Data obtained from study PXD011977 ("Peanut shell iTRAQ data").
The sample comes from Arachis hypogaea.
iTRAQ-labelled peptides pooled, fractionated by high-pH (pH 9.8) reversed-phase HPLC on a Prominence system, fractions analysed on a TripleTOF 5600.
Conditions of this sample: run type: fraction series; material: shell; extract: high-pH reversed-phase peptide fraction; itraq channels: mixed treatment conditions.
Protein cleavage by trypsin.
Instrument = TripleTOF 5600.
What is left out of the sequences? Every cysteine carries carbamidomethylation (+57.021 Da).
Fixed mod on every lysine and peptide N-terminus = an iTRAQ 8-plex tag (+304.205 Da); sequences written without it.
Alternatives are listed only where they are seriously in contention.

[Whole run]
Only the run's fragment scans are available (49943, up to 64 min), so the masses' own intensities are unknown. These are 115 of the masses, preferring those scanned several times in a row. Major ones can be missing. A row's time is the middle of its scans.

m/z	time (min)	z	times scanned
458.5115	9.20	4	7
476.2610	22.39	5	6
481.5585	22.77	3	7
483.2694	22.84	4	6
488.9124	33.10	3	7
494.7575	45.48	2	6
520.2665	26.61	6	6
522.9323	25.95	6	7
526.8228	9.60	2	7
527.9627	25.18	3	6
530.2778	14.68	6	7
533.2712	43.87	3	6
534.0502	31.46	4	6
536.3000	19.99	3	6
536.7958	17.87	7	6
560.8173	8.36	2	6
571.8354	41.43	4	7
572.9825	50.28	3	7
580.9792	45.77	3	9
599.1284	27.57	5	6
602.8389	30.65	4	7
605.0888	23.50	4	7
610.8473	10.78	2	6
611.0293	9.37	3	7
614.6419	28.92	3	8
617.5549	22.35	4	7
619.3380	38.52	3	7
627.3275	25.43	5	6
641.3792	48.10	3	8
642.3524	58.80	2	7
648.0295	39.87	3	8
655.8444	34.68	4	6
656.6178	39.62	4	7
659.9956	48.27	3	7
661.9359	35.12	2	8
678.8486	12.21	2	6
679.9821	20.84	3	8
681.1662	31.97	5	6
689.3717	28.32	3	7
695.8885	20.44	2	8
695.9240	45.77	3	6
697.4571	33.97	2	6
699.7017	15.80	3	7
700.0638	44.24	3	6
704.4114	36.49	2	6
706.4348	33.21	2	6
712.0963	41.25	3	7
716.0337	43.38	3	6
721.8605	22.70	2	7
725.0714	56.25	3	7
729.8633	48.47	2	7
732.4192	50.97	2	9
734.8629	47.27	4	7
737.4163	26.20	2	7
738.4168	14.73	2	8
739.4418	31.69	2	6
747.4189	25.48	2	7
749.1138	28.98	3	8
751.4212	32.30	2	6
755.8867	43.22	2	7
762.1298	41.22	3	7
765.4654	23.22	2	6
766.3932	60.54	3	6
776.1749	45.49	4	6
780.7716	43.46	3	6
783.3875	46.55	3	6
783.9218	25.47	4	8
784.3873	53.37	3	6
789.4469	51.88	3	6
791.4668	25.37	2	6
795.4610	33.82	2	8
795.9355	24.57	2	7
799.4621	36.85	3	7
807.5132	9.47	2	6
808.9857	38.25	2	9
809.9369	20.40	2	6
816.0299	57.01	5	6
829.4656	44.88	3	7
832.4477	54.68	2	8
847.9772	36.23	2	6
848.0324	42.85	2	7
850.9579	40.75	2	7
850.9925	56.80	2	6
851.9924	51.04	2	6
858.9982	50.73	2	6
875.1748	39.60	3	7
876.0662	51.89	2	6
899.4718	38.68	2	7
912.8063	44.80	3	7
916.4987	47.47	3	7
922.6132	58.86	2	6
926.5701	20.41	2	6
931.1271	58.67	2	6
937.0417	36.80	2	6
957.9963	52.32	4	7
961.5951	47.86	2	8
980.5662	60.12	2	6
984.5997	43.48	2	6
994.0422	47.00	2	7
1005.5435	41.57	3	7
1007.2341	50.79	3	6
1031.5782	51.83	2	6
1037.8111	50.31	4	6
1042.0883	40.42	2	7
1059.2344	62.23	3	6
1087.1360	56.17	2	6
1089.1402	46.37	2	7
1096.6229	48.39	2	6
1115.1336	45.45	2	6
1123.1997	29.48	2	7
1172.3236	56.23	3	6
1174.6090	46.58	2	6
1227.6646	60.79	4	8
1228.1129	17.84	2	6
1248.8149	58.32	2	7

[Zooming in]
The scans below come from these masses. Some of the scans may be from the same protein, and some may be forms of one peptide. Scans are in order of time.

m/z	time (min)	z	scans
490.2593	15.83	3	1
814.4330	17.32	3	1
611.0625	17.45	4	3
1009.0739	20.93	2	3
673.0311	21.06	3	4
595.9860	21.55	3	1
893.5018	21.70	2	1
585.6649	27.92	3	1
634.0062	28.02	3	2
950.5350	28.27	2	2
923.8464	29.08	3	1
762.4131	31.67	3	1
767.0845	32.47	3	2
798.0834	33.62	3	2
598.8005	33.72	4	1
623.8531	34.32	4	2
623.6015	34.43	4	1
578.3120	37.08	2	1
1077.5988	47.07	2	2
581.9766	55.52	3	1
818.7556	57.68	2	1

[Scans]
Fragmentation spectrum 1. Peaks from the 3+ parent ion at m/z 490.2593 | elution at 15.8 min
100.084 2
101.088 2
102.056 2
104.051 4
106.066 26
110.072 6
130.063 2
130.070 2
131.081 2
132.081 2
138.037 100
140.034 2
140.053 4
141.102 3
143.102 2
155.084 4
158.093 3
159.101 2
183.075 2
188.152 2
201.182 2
Candidate: unknown

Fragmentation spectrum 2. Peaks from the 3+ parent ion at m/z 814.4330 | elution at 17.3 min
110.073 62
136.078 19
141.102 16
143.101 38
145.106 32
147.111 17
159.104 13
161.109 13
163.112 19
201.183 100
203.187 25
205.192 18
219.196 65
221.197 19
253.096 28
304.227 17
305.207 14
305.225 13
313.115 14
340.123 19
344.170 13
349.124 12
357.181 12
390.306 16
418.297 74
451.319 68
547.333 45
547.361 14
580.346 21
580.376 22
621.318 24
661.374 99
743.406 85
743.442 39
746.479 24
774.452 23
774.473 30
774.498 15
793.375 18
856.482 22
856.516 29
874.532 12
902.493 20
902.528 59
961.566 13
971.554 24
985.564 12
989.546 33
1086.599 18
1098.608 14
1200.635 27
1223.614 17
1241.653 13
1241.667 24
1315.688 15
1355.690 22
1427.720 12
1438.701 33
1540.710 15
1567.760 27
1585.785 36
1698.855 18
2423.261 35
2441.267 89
Candidate: IENLQSHDNTEIYEK
Confidence in the match: 0.99
Peak assignments:
mz,ion
661.374,b3
418.297,b1
451.319,y1
110.073,Imm-H
902.528,b5
547.333,b2
1585.785,b11
1438.701,b10-H2O
989.546,b6
774.473,b4
856.516,y4
253.096,HD internal
1567.760,b11-H2O
1200.635,y7
621.318,b8²⁺
971.554,b6-H2O
1355.690,b9
136.078,Imm-Y
340.123,SHD internal
1086.599,y6
1698.855,b12
1223.614,b8-H2O
390.306,a1
1315.688,y8
961.566,a6
1241.653,b8
357.181,ENL internal
985.564,y5
874.532,a5

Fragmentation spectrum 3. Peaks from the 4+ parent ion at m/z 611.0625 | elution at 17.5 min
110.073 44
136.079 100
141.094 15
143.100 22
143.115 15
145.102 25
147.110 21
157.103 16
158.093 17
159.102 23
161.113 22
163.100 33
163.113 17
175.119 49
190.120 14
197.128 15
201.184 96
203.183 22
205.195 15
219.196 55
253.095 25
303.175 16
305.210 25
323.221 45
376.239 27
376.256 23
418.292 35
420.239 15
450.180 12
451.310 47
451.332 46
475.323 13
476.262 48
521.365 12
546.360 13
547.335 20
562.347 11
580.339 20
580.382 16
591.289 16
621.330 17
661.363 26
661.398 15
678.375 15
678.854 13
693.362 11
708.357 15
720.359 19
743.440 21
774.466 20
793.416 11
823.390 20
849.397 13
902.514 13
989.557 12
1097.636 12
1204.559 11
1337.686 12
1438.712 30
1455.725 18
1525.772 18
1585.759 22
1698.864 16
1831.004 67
The same neutral mass as scan 2, in a different charge state and at about the same time. Shared peaks include that scan's b2, b4, b5, b6, b8²⁺, b11, b12 and y1.
Candidate: IENLQSHDNTEIYEK
Confidence in the match: 0.99
Peak assignments:
mz,ion
451.310,y1
110.073,Imm-H
418.292,b1
1438.712,b10-H2O
305.210,intact tag
1585.759,b11
774.466,b4
547.335,b2
720.359,b10-NH3²⁺
621.330,b8²⁺
1698.864,b12
420.239,y4-NH3²⁺
902.514,b5
1337.686,b9-H2O
989.557,b6
562.347,y2-H2O

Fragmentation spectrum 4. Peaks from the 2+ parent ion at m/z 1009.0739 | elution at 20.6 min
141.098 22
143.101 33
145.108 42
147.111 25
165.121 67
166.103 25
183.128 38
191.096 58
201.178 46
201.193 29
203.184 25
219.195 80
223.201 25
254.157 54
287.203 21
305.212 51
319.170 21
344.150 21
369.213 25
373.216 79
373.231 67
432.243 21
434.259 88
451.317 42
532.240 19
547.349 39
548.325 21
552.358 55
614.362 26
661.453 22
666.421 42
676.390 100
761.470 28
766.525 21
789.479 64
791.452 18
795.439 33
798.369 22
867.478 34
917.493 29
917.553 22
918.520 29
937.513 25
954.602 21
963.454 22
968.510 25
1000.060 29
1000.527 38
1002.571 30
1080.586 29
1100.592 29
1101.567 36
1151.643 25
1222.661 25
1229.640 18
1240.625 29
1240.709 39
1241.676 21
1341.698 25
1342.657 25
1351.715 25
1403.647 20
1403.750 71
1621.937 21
Candidate: ELELQYAAETNK
Confidence in the match: 0.99
Peak assignments:
mz,ion
676.390,b3
434.259,b1
789.479,b4
451.317,y1
666.421,y3
547.349,b2
1000.527,parent-NH3²⁺
795.439,y4
1080.586,b6
1000.060,parent-H2O²⁺
1100.592,y7
1151.643,b7
1222.661,b8
937.513,y6
1351.715,b9
548.325,y2-NH3

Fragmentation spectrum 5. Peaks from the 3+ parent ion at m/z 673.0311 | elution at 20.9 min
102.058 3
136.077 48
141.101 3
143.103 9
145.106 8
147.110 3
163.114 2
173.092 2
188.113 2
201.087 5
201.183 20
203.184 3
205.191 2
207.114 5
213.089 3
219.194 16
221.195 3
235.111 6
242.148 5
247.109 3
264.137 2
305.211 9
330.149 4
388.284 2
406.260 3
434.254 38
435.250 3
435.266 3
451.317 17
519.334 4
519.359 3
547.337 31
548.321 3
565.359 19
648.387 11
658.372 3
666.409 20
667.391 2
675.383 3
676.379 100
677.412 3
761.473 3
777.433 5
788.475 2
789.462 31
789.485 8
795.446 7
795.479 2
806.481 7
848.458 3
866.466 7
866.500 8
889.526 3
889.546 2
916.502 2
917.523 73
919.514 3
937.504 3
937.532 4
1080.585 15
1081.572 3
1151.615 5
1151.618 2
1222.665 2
The same neutral mass as scan 4, in a different charge state and at about the same time. Recurring here: scan 4's b4, b6, b7, b8, y1, y3, y4 and y6.
Candidate: ELELQYAAETNK
Confidence in the match: 0.99
Peak assignments:
mz,ion
676.379,b3
917.523,b5
136.077,Imm-Y
434.254,b1
789.462,b4
547.337,b2
666.409,y3
565.359,y2
451.317,y1
1080.585,b6
648.387,a3
305.211,intact tag
795.446,y4
242.148,LQ internal
777.433,y4-H2O
201.087,AE internal
937.532,y6
889.526,a5
761.473,a4
658.372,b3-H2O
919.514,y6-H2O
406.260,a1
1222.665,b8
1151.618,b7
173.092,AE-CO internal

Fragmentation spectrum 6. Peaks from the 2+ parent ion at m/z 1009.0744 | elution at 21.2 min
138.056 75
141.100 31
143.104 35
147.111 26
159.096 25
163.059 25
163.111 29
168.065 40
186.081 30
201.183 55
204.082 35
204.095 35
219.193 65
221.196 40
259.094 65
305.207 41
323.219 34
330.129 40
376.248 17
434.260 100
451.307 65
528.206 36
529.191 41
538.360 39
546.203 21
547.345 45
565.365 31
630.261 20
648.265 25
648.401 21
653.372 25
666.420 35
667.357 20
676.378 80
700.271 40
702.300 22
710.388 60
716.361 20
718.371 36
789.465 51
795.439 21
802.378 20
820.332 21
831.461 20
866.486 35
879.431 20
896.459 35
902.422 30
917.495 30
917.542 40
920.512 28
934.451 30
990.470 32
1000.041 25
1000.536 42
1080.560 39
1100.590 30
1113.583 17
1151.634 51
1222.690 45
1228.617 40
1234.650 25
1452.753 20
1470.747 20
The same precursor as scan 4. Recurring here: scan 4's b1, b2, b3, b4, b7, y3, y4 and y7.
Candidate: ELELQYAAETNK
Confidence in the match: 0.99
Peak assignments:
mz,ion
434.260,b1
676.378,b3
1151.634,b7
789.465,b4
547.345,b2
1000.536,parent-NH3²⁺
917.542,b5
866.486,y5
666.420,y3
565.365,y2
1100.590,y7
920.512,y6-NH3
1000.041,parent-H2O²⁺
648.401,y3-H2O
795.439,y4
1452.753,b10
1470.747,y10

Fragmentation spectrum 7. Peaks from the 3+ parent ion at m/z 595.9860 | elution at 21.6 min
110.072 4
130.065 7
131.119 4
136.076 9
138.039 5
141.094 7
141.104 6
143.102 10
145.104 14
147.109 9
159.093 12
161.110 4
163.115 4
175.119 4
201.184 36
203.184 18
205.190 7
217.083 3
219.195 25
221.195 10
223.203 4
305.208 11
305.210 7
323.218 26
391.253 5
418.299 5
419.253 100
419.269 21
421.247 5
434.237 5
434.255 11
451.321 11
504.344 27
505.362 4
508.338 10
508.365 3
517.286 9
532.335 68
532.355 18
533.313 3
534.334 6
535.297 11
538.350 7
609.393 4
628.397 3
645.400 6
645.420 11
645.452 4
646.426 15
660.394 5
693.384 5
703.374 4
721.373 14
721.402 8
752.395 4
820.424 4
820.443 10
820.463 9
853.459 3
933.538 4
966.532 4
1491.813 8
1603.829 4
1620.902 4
Candidate: ETWVLTDEGK
Confidence in the match: 0.99
Peak assignments:
mz,ion
721.373,b3
159.093,Imm-W
535.297,b2
451.321,y1
434.255,b1
820.443,b4
508.338,y2
517.286,b2-H2O
305.210,intact tag
693.384,a3
703.374,b3-H2O
752.395,y4
966.532,y6
933.538,b5
853.459,y5
533.313,y7²⁺

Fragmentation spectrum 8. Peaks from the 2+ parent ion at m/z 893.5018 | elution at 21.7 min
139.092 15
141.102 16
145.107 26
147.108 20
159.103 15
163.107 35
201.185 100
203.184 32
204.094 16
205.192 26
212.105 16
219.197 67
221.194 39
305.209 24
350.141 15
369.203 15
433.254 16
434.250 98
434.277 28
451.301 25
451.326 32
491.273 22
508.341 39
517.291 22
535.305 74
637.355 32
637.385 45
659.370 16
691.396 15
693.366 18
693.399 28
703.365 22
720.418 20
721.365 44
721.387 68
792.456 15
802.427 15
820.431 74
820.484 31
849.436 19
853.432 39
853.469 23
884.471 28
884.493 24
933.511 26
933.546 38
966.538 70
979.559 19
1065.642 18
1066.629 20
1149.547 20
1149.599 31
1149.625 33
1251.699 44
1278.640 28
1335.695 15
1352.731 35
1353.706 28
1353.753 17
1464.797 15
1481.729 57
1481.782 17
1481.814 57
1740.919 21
Same neutral mass as scan 7, at another charge and at about the same time. The peaks in common include that scan's b1, b2, b3, b5, y1, y2, y5 and y6.
Candidate: ETWVLTDEGK
Confidence in the match: 0.99
Peak assignments:
mz,ion
434.250,b1
535.305,b2
966.538,y6
721.387,b3
637.385,y3
1251.699,y8
508.341,y2
933.546,b5
1352.731,y9
451.326,y1
1149.599,b7
693.399,a3
1278.640,b8
884.493,parent-H2O²⁺
853.469,y5
517.291,b2-H2O
703.365,b3-H2O
802.427,b4-H2O
1335.695,b9

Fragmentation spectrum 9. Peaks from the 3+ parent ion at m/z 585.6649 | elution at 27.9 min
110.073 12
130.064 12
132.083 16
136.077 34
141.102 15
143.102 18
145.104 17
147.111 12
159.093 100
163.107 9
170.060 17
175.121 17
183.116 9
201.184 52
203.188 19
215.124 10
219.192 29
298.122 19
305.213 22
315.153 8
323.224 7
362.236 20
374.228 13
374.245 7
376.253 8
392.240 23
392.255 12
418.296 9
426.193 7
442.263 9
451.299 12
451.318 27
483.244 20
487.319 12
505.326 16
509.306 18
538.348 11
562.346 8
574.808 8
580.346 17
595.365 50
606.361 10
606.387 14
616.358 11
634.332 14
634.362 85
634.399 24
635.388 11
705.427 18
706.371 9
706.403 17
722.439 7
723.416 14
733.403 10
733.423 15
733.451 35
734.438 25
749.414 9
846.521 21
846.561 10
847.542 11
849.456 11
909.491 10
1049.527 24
Candidate: SLEVIWQGSK
Confidence in the match: 0.99
Peak assignments:
mz,ion
159.093,Imm-W
634.362,b3
595.365,y3
733.451,b4
451.318,y1
392.240,b1
305.213,intact tag
846.521,b5
705.427,y4-H2O
706.403,y4-NH3
505.326,b2
723.416,y4
606.387,a3
487.319,b2-H2O
538.348,y2
616.358,b3-H2O
909.491,y5

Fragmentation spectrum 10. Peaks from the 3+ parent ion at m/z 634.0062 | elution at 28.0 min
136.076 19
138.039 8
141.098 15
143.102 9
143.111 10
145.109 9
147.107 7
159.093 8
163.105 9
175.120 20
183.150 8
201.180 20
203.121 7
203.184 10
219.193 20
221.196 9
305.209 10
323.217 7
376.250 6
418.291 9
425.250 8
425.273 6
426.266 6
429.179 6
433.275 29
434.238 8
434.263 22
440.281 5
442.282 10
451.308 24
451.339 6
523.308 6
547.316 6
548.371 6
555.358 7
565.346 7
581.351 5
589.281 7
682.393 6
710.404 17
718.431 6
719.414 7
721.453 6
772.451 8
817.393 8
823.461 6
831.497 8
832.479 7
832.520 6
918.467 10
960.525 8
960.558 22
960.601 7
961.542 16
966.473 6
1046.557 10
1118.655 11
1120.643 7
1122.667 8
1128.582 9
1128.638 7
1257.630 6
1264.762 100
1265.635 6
Candidate: QPIEPLTLDEVADR
Confidence in the match: 0.90
Peak assignments:
mz,ion
433.275,b1
175.120,y1
918.467,y8
1128.582,y10
772.451,b4
817.393,y7
1257.630,y11

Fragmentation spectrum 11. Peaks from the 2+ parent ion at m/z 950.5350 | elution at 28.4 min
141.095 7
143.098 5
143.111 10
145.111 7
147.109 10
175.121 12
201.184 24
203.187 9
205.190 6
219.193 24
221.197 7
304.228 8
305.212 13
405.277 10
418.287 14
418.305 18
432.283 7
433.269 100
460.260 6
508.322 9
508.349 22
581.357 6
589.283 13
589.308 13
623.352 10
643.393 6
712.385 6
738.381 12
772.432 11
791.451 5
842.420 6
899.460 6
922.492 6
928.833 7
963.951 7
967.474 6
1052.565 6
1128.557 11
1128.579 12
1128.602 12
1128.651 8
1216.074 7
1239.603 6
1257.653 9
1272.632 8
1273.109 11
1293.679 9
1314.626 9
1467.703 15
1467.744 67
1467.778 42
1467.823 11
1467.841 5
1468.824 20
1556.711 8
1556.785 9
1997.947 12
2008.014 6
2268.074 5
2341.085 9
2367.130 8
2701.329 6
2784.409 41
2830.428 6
The same neutral mass as scan 10, at another charge and at about the same time. Recurring here: that scan's b1, y1, y10 and y11.
Candidate: QPIEPLTLDEVADR
Confidence in the match: 0.90
Peak assignments:
mz,ion
433.269,b1
1467.778,y13
305.212,intact tag
589.283,y5
1128.579,y10
175.121,y1
405.277,a1
1257.653,y11
1239.603,y11-H2O
460.260,y4

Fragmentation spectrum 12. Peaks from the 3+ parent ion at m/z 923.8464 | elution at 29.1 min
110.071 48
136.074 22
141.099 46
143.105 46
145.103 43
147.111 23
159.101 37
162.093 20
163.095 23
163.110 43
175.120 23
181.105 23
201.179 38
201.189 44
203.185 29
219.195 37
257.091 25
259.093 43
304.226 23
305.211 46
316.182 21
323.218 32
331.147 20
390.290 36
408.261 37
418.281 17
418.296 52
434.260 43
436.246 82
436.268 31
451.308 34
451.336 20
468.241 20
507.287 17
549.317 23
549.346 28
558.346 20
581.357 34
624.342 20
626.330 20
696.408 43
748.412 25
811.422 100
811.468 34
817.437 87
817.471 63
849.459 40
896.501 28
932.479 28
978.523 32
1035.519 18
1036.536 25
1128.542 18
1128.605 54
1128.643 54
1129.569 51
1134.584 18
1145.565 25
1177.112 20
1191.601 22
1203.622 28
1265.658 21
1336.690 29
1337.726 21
Candidate: ESLEEELLMKGPGSFPLER
Confidence in the match: 0.65
Not ruled out: another sequence or form (confidence 0.35)
Peak assignments:
mz,ion
1128.605,b15²⁺
305.211,intact tag
696.408,y10²⁺
434.260,b1
748.412,y6
175.120,y1
1177.112,b16²⁺
1134.584,b7

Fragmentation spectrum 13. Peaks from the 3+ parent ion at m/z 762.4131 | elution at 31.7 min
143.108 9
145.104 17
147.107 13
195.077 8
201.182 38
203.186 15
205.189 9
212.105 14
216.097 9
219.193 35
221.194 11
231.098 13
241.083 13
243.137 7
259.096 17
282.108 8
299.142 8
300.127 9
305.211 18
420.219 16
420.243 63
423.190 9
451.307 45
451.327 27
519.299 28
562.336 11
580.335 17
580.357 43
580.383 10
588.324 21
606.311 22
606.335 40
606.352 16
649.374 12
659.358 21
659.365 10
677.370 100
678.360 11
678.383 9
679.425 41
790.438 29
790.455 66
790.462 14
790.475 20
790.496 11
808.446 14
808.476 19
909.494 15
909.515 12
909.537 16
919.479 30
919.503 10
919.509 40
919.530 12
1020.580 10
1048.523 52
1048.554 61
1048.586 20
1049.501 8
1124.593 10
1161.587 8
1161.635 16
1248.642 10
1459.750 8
Candidate: DVSAIEELSQTEVEK
Confidence in the match: 0.99
Peak assignments:
mz,ion
677.370,b4
790.455,y4-H2O
420.243,b1
1048.554,b7
580.357,y2
679.425,y3
606.335,b3
519.299,b2
451.327,y1
588.324,b3-H2O
808.476,y4
305.211,intact tag
1161.635,b8
790.462,b5
909.515,y5
562.336,y2-H2O
659.365,b4-H2O
1124.593,y7
1248.642,b9
919.503,b6
1459.750,b11-H2O

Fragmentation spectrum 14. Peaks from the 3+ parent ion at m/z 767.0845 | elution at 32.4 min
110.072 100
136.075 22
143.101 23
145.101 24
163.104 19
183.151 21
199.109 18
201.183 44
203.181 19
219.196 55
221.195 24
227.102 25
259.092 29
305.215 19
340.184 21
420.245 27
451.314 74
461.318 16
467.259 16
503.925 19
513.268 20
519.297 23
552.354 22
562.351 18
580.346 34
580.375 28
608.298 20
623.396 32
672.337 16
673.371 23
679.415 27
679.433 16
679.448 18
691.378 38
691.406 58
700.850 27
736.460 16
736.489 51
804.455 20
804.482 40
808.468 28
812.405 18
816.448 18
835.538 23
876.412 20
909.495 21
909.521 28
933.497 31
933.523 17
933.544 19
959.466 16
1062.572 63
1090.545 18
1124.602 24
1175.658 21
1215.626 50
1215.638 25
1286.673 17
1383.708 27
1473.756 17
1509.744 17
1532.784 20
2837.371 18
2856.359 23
Candidate: DVTAIEELSQTEVEK
Confidence in the match: 0.99
Peak assignments:
mz,ion
451.314,y1
1062.572,b7
691.406,b4
804.482,b5
580.375,y2
808.468,y4
909.521,y5
420.245,b1
1124.602,y7
673.371,b4-H2O
519.297,y6²⁺
1175.658,b8
305.215,intact tag
562.351,y2-H2O
1473.756,b11-H2O
933.523,b6
679.433,y3

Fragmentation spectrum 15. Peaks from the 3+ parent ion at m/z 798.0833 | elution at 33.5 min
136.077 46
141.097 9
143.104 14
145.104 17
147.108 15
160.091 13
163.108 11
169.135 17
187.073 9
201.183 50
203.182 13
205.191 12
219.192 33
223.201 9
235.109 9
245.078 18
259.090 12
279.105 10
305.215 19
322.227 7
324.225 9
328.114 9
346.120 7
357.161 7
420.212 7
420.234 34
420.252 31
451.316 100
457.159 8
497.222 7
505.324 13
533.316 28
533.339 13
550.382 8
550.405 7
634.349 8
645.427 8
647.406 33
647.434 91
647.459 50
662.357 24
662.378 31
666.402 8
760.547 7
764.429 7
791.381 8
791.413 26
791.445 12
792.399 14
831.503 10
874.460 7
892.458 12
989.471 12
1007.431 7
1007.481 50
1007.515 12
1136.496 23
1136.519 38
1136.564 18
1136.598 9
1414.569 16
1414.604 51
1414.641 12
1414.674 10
Candidate: DIEETDEYDFAIPVK
Confidence in the match: 0.99
Peak assignments:
mz,ion
451.316,y1
647.434,y3
1414.604,b9
1007.481,b6
136.077,Imm-Y
1136.519,b7
420.234,b1
533.316,b2
791.413,b4
662.357,b3
792.399,parent-NH3³⁺
505.324,a2
892.458,b5
989.471,b6-H2O
259.090,EE internal
324.225,y3²⁺
328.114,ETD-H2O internal
550.382,y2
346.120,ETD internal
874.460,b5-H2O

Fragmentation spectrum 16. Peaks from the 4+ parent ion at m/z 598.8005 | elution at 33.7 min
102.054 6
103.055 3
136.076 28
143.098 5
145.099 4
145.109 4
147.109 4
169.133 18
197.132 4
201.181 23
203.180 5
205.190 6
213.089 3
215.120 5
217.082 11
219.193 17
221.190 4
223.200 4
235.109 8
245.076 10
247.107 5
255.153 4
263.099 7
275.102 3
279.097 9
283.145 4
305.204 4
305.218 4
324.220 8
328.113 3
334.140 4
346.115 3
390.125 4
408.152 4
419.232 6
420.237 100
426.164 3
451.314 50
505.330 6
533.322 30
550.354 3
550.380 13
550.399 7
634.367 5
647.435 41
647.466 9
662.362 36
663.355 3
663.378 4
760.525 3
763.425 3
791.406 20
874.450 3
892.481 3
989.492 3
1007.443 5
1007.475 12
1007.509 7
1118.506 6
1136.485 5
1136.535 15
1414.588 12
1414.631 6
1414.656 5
Same neutral mass as scan 15, in a different charge state and at about the same time. The peaks in common include scan 15's b4, b6, b7, b9, y1, y2, y3 and y3²⁺.
Candidate: DIEETDEYDFAIPVK
Confidence in the match: 0.99
Peak assignments:
mz,ion
420.237,b1
451.314,y1
647.435,y3
662.362,b3
533.322,b2
136.076,Imm-Y
791.406,b4
1136.535,b7
550.380,y2
1007.475,b6
217.082,TD internal
245.076,DE internal
279.097,YD internal
324.220,y3²⁺
235.109,DF-CO internal
263.099,DF internal
102.054,Imm-E
505.330,a2
1414.631,b9
1118.506,b7-H2O
634.367,a3
334.140,DFA internal
874.450,b5-H2O
426.164,YDF internal
760.525,y4

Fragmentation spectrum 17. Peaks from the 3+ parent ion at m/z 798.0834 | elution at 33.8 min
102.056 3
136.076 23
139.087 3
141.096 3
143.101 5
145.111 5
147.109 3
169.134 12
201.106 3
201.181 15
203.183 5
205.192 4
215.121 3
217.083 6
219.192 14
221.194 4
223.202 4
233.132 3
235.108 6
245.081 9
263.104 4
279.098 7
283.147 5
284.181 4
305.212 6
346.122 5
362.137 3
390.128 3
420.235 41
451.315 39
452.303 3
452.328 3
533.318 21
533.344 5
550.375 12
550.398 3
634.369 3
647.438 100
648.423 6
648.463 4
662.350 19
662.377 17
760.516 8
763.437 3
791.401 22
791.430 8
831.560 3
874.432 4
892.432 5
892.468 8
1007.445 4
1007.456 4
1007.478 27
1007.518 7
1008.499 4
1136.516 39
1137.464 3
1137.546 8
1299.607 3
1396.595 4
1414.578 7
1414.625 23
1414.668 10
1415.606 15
Same precursor as scan 15 and at about the same time. Shared peaks include that scan's b4, b5, b6, b7, b9, y1, y2 and y3.
Candidate: DIEETDEYDFAIPVK
Confidence in the match: 0.99
Peak assignments:
mz,ion
647.438,y3
420.235,b1
451.315,y1
1136.516,b7
1007.478,b6
1414.625,b9
136.076,Imm-Y
791.401,b4
533.318,b2
662.377,b3
550.375,y2
892.468,b5
760.516,y4
279.098,YD internal
305.212,intact tag
217.083,TD internal
235.108,DF-CO internal
346.122,ETD internal
874.432,b5-H2O
1396.595,b9-H2O
263.104,DF internal
1299.607,b8
831.560,y5
102.056,Imm-E
634.369,a3

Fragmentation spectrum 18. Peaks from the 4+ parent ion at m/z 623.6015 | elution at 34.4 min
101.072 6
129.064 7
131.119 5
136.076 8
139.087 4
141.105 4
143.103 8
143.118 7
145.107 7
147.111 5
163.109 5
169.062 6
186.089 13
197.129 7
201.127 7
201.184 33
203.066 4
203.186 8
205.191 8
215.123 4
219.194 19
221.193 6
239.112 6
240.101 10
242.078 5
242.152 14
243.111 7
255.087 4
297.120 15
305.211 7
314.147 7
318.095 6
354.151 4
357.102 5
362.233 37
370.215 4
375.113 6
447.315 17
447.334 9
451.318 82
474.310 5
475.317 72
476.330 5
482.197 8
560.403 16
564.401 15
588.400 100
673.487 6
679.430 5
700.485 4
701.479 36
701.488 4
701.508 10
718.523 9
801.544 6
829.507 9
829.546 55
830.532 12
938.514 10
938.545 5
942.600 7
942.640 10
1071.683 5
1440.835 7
Candidate: GLLLQIQQGQGIGSDDIK
Confidence in the match: 0.99
Peak assignments:
mz,ion
588.400,b3
451.318,y1
475.317,b2
829.546,b5
362.233,b1
560.403,a3
564.401,y2
242.152,LQ internal
186.089,QG internal
942.640,b6
938.514,y6
314.147,QQG internal
1440.835,b11
305.211,intact tag
673.487,a4
318.095,SDD internal
101.072,Imm-Q
375.113,GSDD internal
801.544,a5
679.430,y3
701.488,b4
203.066,SD internal

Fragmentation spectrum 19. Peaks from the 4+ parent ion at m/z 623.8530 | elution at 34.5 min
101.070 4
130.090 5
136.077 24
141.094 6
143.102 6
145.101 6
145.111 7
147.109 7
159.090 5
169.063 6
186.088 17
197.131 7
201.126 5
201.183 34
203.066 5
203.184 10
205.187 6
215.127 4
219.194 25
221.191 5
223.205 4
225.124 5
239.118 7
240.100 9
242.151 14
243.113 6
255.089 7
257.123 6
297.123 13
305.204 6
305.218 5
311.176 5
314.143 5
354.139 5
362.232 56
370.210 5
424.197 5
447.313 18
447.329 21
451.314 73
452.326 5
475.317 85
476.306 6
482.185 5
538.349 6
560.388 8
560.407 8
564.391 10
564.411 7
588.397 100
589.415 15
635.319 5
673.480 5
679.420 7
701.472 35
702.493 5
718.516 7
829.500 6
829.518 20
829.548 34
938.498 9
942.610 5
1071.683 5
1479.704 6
Candidate: GLLLQIQQGQGIGSDDIK at M+1
Confidence in the match: 0.45
Not ruled out: GLLLQIQQ[Deamidated]GQGIGSDDIK (confidence 0.15); GLLLQIQQGQ[Deamidated]GIGSDDIK (confidence 0.15); GLLLQIQ[Deamidated]QGQGIGSDDIK (confidence 0.15)
Peak assignments (first sequence):
mz,ion
588.397,b3
475.317,b2
451.314,y1
362.232,b1
701.472,b4
829.548,b5
447.329,a2
938.498,y6
560.407,a3
564.411,y2
679.420,y3
257.123,QQ internal
942.610,b6
203.066,SD internal
314.143,QQG internal
101.070,Imm-Q

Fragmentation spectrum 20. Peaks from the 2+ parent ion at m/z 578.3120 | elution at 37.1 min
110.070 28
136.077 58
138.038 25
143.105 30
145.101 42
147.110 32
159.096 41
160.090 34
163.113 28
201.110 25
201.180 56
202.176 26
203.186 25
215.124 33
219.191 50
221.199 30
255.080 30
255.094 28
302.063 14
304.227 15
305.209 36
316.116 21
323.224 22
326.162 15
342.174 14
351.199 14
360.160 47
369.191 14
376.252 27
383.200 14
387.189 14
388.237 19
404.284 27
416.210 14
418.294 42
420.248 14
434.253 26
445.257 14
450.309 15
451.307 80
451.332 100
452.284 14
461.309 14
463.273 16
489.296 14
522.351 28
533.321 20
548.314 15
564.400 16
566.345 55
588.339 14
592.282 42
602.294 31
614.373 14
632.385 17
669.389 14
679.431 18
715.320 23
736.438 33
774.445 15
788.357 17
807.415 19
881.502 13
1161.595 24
Candidate: not identified

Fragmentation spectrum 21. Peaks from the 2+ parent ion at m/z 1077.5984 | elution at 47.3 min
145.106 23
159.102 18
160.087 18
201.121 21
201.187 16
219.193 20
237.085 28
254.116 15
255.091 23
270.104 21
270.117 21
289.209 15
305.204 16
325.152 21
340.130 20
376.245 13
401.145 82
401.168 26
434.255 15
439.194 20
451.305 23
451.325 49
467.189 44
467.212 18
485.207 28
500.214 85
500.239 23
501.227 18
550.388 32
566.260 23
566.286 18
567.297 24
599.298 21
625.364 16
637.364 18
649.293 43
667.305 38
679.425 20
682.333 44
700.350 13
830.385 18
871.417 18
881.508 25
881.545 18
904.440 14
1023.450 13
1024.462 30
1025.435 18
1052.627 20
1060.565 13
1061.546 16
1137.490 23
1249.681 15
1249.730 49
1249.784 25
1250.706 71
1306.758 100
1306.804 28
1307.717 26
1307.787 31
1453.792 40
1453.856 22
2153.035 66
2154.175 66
Candidate: unassigned

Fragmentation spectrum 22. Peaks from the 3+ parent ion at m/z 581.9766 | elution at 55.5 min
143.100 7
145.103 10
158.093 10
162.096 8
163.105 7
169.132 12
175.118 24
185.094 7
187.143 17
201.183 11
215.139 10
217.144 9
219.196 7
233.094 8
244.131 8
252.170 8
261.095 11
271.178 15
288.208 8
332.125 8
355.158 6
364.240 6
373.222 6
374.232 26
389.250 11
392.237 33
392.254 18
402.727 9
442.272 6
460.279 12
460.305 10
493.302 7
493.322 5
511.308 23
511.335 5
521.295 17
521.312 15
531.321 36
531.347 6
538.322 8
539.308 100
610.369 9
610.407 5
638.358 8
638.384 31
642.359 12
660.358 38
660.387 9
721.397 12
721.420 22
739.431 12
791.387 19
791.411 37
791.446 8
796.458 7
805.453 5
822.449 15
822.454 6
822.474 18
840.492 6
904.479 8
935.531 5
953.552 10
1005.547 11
Candidate: SFVTTLMEAATLR
Confidence in the match: 0.99
Peak assignments:
mz,ion
539.308,b2
660.358,y6
791.411,y7
531.321,y5
638.384,b3
175.118,y1
721.420,b4-H2O
822.474,b5-H2O
187.143,TL-CO internal
521.295,b2-H2O
271.178,y2-NH3
460.279,y4
739.431,b4
642.359,y6-H2O
389.250,y3
1005.547,y9
953.552,b6
215.139,TL internal
158.093,y1-NH3
288.208,y2
332.125,MEA internal
904.479,y8
244.131,AAT internal
840.492,b5
442.272,y4-H2O

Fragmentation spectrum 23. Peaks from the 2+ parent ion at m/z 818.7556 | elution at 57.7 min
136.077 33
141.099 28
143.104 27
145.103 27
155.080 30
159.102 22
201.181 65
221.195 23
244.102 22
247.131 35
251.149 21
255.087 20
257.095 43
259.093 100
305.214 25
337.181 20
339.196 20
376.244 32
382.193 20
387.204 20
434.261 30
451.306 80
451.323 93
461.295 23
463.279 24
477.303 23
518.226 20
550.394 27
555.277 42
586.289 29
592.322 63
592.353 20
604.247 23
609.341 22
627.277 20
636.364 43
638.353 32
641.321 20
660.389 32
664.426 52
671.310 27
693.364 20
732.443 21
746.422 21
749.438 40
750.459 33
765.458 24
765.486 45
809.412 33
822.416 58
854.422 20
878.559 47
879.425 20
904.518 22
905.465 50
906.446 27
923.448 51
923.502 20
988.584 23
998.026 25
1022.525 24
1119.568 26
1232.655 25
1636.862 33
Candidate: no confident match

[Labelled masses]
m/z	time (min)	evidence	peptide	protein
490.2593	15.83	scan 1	unknown	-
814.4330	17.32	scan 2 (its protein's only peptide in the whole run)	IENLQSHDNTEIYEK	IBB domain-containing protein (A0A445BKU3) (rests on one peptide)
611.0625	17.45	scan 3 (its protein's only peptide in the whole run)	IENLQSHDNTEIYEK	IBB domain-containing protein (A0A445BKU3) (rests on one peptide)
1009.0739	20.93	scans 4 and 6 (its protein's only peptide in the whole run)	ELELQYAAETNK	Gamma-interferon-inducible lysosomal thiol reductase (A0A445EVT5) (rests on one peptide)
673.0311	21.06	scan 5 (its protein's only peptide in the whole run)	ELELQYAAETNK	Gamma-interferon-inducible lysosomal thiol reductase (A0A445EVT5) (rests on one peptide)
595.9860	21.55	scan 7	ETWVLTDEGK	PheRS DNA binding domain-containing protein (A0A445A8P6)
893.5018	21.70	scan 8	ETWVLTDEGK	PheRS DNA binding domain-containing protein (A0A445A8P6)
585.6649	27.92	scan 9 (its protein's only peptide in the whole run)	SLEVIWQGSK	Alpha-mannosidase (A0A445CTA4) (rests on one peptide)
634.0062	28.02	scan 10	QPIEPLTLDEVADR	Glucose-6-phosphate isomerase (A0A445BTQ1)
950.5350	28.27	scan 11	QPIEPLTLDEVADR	Glucose-6-phosphate isomerase (A0A445BTQ1)
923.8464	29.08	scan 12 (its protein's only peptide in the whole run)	ESLEEELLMKGPGSFPLER (uncertain)	SKP1 component dimerisation domain-containing protein (A0A445DD48), if the peptide is right (rests on one peptide)
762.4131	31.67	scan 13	DVSAIEELSQTEVEK	a variant or close relative of Proton pump-interactor (A0A444Y454)
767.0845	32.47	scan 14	DVTAIEELSQTEVEK	Proton pump-interactor (A0A444Y454)
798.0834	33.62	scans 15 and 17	DIEETDEYDFAIPVK	Proton pump-interactor (A0A444Y454)
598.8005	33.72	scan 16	DIEETDEYDFAIPVK	Proton pump-interactor (A0A444Y454)
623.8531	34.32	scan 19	GLLLQIQQGQGIGSDDIK at M+1 (modification uncertain)	PheRS DNA binding domain-containing protein (A0A445A8P6)
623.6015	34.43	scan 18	GLLLQIQQGQGIGSDDIK	PheRS DNA binding domain-containing protein (A0A445A8P6)
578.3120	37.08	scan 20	unknown	-
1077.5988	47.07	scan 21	unknown	-
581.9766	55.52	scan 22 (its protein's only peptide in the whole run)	SFVTTLMEAATLR	Patellin-6 (A0A445EAN9) (rests on one peptide)
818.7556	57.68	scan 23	unknown	-

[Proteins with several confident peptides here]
- Scans 7, 8, 18 and 19: 2 peptides of PheRS DNA binding domain-containing protein (Ahy_B03g068108, A0A445A8P6). These scans cover residues 54-63 and 131-148 of its 243 residues.
- Scans 13, 14, 15, 16 and 17: 3 peptides of Proton pump-interactor (Ahy_B08g092608, A0A444Y454) or of its close relatives.